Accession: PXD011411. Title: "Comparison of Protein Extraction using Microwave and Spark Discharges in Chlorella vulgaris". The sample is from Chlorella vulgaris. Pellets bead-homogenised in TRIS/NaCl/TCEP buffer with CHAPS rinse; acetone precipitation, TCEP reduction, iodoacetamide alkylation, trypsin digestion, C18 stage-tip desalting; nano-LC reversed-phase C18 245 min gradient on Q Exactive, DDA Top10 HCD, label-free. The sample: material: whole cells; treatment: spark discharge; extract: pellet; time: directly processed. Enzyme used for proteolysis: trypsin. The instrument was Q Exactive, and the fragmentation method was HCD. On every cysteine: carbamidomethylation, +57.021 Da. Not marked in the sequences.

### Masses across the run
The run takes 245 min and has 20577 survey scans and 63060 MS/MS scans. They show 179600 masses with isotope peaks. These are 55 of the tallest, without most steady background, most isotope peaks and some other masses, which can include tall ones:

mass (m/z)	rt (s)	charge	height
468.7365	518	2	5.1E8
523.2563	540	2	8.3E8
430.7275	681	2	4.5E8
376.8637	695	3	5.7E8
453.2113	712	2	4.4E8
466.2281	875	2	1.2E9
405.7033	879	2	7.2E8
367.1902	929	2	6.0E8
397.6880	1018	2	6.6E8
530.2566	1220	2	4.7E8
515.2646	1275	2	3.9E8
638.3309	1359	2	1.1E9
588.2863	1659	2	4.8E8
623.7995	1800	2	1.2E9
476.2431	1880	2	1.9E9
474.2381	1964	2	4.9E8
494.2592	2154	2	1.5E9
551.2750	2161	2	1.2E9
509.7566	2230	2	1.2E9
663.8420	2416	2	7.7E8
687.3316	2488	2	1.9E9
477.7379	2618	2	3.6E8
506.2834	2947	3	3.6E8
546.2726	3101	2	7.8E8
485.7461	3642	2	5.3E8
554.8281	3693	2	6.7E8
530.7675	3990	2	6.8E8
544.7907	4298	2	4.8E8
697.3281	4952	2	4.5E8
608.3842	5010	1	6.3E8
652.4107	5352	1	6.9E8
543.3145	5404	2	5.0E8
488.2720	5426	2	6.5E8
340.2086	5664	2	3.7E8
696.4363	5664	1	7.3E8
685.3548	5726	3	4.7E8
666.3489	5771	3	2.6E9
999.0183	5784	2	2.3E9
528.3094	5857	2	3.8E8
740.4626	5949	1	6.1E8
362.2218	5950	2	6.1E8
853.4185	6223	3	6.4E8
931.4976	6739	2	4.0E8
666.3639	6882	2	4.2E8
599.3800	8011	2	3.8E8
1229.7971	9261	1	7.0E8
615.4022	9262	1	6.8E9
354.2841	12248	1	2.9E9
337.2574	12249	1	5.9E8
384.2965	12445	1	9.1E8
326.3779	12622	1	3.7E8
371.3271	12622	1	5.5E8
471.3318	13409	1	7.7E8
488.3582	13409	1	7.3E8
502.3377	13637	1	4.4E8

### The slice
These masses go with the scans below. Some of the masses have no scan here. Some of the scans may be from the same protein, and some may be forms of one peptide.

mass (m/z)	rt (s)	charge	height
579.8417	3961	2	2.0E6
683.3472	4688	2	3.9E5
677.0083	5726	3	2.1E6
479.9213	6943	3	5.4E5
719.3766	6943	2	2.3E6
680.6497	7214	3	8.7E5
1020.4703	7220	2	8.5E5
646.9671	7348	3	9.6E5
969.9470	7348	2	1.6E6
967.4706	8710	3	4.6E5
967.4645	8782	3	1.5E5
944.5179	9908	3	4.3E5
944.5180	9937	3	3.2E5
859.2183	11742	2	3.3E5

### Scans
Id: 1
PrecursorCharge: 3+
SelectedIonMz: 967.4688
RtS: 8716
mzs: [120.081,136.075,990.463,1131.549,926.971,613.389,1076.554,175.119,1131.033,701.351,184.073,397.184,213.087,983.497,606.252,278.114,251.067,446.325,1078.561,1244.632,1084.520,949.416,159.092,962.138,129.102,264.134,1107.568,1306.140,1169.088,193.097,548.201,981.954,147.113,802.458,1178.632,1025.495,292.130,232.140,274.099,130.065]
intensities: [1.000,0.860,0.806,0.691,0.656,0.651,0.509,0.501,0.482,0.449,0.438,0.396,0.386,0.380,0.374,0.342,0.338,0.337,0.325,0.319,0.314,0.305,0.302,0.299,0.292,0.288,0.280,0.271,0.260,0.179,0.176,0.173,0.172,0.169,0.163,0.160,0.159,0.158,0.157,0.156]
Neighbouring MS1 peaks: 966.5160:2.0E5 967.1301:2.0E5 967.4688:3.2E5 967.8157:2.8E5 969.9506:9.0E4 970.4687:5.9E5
Possible identities:
1. GYGFITPDSGGEDLFVHQTAIVSEGFR via the M+1 peak (tentative)
Marked peaks:
- y1, 175.119
- y10, 1107.568
- y11, 1244.632
- y21 2+, 1131.033
- b3, 278.114
- a2, 193.097
- imm. F, 120.081
- imm. Y, 136.075

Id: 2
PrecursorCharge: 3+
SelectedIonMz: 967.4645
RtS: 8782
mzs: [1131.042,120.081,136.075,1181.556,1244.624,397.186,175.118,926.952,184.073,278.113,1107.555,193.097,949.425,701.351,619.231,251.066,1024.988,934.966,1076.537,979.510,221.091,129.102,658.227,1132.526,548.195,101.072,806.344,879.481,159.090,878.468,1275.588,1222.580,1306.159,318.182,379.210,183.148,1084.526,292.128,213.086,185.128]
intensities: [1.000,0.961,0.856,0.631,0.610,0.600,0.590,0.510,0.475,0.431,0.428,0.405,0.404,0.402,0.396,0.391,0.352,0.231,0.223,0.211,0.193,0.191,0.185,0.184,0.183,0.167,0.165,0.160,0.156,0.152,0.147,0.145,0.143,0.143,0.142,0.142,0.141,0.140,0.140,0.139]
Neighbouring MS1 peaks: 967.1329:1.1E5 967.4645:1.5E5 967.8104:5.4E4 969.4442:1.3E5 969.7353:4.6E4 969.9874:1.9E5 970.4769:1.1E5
Possible identities:
1. GYGFITPDSGGEDLFVHQTAIVSEGFR via the M+1 peak (fairly confident)
Marked peaks:
- y1, 175.118
- y3, 379.210
- y8, 878.468
- y9, 979.510
- y11, 1244.624
- y19 2+, 1024.988
- y21 2+, 1131.042
- y22 2+, 1181.556
- b2, 221.091
- b3, 278.113
- a2, 193.097
- internal AI, 185.128
- internal PD, 213.086
- internal GFI, 318.182
- imm. Q, 101.072
- imm. F, 120.081
- imm. Y, 136.075

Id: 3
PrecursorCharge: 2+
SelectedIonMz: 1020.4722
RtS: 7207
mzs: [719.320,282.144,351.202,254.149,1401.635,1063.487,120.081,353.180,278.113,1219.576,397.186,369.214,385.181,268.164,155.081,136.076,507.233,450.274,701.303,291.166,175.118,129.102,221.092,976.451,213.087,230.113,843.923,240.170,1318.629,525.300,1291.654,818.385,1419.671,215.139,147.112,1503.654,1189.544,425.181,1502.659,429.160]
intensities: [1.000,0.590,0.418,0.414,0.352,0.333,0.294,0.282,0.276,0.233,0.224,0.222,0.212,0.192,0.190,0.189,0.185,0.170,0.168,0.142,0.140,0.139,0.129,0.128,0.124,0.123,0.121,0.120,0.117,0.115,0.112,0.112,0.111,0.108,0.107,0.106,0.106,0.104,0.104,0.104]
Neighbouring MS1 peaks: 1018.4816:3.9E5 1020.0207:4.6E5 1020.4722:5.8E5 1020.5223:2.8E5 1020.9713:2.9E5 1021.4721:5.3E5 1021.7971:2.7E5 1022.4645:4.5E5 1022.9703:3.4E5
Possible identities:
1. GYGFITPDSGGEDLFVHQT (fairly confident)
Marked peaks:
- y3, 385.181
- y11, 1189.544
- y13, 1401.635
- y14, 1502.659
- b2, 221.092
- b3, 278.113
- b4, 425.181
- y2-H2O, 230.113
- a4, 397.186
- imm. F, 120.081
- imm. Y, 136.076
- y14 isotope, 1503.654

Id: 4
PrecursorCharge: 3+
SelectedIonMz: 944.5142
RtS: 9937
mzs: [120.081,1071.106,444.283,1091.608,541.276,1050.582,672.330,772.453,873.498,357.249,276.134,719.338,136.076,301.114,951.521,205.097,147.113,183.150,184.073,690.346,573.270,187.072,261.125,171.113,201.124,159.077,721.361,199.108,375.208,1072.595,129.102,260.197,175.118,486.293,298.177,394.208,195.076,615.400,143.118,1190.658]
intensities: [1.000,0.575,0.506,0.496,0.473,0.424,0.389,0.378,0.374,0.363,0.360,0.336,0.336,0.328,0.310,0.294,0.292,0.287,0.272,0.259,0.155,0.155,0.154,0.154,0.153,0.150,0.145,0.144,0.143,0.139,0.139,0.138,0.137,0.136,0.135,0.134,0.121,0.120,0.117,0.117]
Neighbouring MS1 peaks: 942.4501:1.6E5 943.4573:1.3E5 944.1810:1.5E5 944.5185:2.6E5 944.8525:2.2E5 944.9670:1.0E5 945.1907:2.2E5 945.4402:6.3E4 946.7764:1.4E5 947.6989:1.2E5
Possible identities:
1. GFAVDTVPPAQFPTVLVFATGTGISPIK via the M+1 peak (fairly confident)
Marked peaks:
- y1, 147.113
- y2, 260.197
- y3, 357.249
- y4, 444.283
- y8, 772.453
- y9, 873.498
- y11, 1091.608
- y21 2+, 1071.106
- b2, 205.097
- b3, 276.134
- b4, 375.208
- b7, 690.346
- y1-H2O, 129.102
- b6-H2O, 573.270
- b7-H2O, 672.330
- internal AV-CO, 143.118
- internal TG, 159.077
- internal AV, 171.113
- internal PT, 199.108
- internal TV, 201.124
- internal TVP, 298.177
- internal PPAQ, 394.208
- internal PPAQF, 541.276
- imm. F, 120.081

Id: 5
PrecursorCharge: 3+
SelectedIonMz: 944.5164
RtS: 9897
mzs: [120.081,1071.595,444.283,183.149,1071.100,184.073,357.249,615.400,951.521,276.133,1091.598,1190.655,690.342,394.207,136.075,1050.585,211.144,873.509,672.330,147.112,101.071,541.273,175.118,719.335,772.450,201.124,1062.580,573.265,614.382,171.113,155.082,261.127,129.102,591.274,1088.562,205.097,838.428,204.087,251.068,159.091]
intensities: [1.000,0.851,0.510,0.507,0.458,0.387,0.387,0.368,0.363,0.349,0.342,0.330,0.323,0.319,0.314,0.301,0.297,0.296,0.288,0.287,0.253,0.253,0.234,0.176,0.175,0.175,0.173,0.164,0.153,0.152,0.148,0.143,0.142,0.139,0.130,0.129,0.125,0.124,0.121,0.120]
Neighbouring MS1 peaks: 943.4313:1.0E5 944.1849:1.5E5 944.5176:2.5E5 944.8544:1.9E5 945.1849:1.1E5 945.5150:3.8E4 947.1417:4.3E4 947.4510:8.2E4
Possible identities:
1. GFAVDTVPPAQFPTVLVFATGTGISPIK via the M+1 peak (fairly confident)
Marked peaks:
- y1, 147.112
- y3, 357.249
- y4, 444.283
- y6, 614.382
- y8, 772.450
- y9, 873.509
- y11, 1091.598
- y12, 1190.655
- y21 2+, 1071.100
- b2, 205.097
- b3, 276.133
- b6, 591.274
- b7, 690.342
- y1-H2O, 129.102
- y21-NH3 2+, 1062.580
- b6-H2O, 573.265
- b7-H2O, 672.330
- internal AV, 171.113
- internal PI-CO, 183.149
- internal TV, 201.124
- internal PI, 211.144
- internal PPAQ, 394.207
- internal PPAQF, 541.273
- imm. Q, 101.071
- imm. F, 120.081
- y21 2+ isotope, 1071.595

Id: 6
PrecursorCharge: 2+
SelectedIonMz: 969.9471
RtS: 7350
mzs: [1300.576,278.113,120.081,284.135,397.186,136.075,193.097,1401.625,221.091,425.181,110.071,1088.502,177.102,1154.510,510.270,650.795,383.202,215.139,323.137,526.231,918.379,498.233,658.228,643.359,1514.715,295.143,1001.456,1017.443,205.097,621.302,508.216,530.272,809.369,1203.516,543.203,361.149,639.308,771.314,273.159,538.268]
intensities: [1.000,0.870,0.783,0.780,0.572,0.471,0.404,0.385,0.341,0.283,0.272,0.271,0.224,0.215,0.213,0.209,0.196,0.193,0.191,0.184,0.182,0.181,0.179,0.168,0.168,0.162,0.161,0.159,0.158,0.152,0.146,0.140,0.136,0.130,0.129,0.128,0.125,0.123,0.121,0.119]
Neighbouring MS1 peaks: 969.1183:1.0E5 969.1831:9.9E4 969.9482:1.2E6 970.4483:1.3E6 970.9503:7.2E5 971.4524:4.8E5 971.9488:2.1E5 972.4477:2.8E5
Compared with scan 3, the neutral mass is about 101.05 Da lighter. Recurring here: that scan's b2, b3 and b4. Moved by the same mass: that scan's y3 to 284.135 (y2 here), y11 to 1088.502 (y10 here), y13 to 1300.576 (y12 here), y14 to 1401.625 (y13 here).
Possible identities:
1. GYGFITPDSGGEDLFVHQ (confident)
Marked peaks:
- y2, 284.135
- y3, 383.202
- y4, 530.272
- y5, 643.359
- y9, 1001.456
- y10, 1088.502
- y11, 1203.516
- y12, 1300.576
- y12 2+, 650.795
- y13, 1401.625
- y14, 1514.715
- b2, 221.091
- b3, 278.113
- b4, 425.181
- b5, 538.268
- b6, 639.308
- b6-H2O, 621.302
- a2, 193.097
- a4, 397.186
- a5, 510.270
- internal GF-CO, 177.102
- internal GF, 205.097
- internal IT, 215.139
- internal PDSGGE, 543.203
- imm. H, 110.071
- imm. F, 120.081
- imm. Y, 136.075

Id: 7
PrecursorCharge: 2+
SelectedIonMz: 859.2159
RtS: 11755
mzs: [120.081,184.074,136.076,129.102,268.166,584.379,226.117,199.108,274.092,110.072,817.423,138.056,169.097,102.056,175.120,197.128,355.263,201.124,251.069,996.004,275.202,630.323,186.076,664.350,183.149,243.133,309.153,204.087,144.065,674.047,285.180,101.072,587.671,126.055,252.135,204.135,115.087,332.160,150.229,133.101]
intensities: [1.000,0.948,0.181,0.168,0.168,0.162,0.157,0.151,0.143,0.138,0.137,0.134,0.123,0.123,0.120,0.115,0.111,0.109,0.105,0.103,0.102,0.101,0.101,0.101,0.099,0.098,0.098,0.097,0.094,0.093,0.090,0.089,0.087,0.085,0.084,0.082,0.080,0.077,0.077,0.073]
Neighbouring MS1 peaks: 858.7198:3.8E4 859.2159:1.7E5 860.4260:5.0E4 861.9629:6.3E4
Possible identities: not identified

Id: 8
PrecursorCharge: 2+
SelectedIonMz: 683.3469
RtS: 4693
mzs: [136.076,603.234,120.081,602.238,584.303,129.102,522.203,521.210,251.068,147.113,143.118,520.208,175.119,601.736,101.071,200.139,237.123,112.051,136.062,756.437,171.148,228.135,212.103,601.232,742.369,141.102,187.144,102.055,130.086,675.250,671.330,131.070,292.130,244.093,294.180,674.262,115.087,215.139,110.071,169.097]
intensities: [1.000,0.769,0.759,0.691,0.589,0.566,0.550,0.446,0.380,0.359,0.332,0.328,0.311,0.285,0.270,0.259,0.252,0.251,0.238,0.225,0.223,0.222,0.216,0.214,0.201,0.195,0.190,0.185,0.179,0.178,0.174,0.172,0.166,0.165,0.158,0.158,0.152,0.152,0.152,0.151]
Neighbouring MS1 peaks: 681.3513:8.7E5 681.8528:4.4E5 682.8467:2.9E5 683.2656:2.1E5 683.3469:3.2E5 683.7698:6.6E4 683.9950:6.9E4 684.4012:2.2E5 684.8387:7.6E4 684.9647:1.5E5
Possible identities:
1. AGYFAIASPPGADK via the M+1 peak (fairly confident)
Marked peaks:
- y1, 147.113
- y6, 584.303
- y7, 671.330
- y8, 742.369
- b3, 292.130
- y1-H2O, 129.102
- y1-NH3, 130.086
- a2, 101.071
- internal GAD, 244.093
- imm. F, 120.081
- imm. Y, 136.076

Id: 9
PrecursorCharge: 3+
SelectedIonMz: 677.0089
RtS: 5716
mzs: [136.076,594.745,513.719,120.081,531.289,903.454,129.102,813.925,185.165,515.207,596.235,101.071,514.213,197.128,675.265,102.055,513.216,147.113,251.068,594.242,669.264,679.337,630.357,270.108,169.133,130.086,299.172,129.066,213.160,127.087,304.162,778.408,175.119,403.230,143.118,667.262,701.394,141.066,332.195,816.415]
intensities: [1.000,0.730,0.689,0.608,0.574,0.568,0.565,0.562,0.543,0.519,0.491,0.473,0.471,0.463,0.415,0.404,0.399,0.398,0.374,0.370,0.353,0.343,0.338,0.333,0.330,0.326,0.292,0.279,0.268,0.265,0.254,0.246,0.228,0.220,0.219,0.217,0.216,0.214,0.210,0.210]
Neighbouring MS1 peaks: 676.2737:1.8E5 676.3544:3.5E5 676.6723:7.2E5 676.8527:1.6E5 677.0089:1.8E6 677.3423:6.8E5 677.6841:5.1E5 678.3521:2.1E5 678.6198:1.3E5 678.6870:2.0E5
Possible identities:
1. VIPVYSEQGGGYVQDAFAK via the M+1 peak (tentative)
Marked peaks:
- y1, 147.113
- y6, 679.337
- y7, 778.408
- b2, 213.160
- y1-H2O, 129.102
- y1-NH3, 130.086
- a2, 185.165
- imm. Q, 101.071
- imm. E, 102.055
- imm. F, 120.081
- imm. Y, 136.076

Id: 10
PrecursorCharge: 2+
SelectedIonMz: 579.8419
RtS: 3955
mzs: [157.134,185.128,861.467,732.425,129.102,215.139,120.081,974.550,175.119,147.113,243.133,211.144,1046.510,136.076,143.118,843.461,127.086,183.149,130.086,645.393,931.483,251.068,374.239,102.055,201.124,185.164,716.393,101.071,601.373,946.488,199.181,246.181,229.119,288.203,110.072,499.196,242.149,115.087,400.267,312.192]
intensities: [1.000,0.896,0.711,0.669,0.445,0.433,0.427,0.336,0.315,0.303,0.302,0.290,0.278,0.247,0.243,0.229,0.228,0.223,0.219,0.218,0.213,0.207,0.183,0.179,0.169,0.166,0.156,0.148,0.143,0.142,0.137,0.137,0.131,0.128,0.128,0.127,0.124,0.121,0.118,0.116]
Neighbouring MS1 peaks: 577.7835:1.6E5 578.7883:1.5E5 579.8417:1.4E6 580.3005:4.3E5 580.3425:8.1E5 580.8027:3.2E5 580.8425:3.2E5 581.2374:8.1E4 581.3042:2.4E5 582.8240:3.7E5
Possible identities:
1. ALIESGTLQVK (confident)
Marked peaks:
- y1, 147.113
- y2, 246.181
- y3, 374.239
- y6, 645.393
- y7, 732.425
- y8, 861.467
- y9, 974.550
- b2, 185.128
- y1-H2O, 129.102
- y1-NH3, 130.086
- y8-H2O, 843.461
- a2, 157.134
- internal TL, 215.139
- internal LQ, 242.149
- internal IE, 243.133
- imm. Q, 101.071
- imm. E, 102.055

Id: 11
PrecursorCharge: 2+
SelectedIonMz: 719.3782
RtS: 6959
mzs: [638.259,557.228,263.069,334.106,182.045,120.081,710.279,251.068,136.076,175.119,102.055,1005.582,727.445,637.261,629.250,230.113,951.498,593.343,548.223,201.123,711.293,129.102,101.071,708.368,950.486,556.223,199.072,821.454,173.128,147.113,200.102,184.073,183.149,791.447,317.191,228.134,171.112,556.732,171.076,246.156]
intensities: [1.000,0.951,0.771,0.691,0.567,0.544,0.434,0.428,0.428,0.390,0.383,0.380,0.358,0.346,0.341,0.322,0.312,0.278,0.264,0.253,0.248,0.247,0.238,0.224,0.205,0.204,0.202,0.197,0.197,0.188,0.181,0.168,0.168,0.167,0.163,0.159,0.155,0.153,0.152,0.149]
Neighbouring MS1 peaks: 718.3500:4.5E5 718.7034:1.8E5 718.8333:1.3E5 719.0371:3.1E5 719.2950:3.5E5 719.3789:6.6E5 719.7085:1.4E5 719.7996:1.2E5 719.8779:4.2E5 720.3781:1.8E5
Possible identities:
1. DM(+15.99)AVTITELLTSK (fairly confident)
Marked peaks:
- y1, 147.113
- y7, 791.447
- y9, 1005.582
- b2, 263.069
- b3, 334.106
- y1-H2O, 129.102
- b2-CH4SO, 199.072
- imm. E, 102.055

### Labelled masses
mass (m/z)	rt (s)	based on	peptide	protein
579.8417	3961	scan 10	ALIESGTLQVK	FAD-binding FR-type domain-containing protein (A0A9D4TKH6)
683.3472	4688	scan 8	AGYFAIASPPGADK via the M+1 peak	FAD-binding FR-type domain-containing protein (A0A9D4TKH6)
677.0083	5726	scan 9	VIPVYSEQGGGYVQDAFAK via the M+1 peak (uncertain)	FAD-binding FR-type domain-containing protein (A0A9D4TKH6), if the peptide is right
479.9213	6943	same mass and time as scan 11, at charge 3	DM(+15.99)AVTITELLTSK	FAD-binding FR-type domain-containing protein (A0A9D4TKH6)
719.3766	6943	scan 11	DM(+15.99)AVTITELLTSK	FAD-binding FR-type domain-containing protein (A0A9D4TKH6)
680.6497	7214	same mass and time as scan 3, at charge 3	GYGFITPDSGGEDLFVHQT	CSD domain-containing protein (A0A9D4TXJ4)
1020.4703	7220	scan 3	GYGFITPDSGGEDLFVHQT	CSD domain-containing protein (A0A9D4TXJ4)
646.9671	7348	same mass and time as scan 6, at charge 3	GYGFITPDSGGEDLFVHQ	CSD domain-containing protein (A0A9D4TXJ4)
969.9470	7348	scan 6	GYGFITPDSGGEDLFVHQ	CSD domain-containing protein (A0A9D4TXJ4)
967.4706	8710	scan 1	GYGFITPDSGGEDLFVHQTAIVSEGFR via the M+1 peak (uncertain)	CSD domain-containing protein (A0A9D4TXJ4), if the peptide is right
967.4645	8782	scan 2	GYGFITPDSGGEDLFVHQTAIVSEGFR via the M+1 peak	CSD domain-containing protein (A0A9D4TXJ4)
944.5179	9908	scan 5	GFAVDTVPPAQFPTVLVFATGTGISPIK via the M+1 peak	FAD-binding FR-type domain-containing protein (A0A9D4TKH6)
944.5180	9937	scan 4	GFAVDTVPPAQFPTVLVFATGTGISPIK via the M+1 peak	FAD-binding FR-type domain-containing protein (A0A9D4TKH6)
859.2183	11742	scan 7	no label	-

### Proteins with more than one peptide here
- Scans 2, 3 and 6: 3 peptides of CSD domain-containing protein (D9Q98_000111, A0A9D4TXJ4). These scans cover residues 17-43 of its 150 residues. Scan 1 may belong here too.
- Scans 4, 5, 8, 10 and 11: 4 peptides of FAD-binding FR-type domain-containing protein (D9Q98_006609, A0A9D4TKH6). These scans cover residues 113-126, 163-201 and 272-284 of its 295 residues. Scan 9 may belong here too.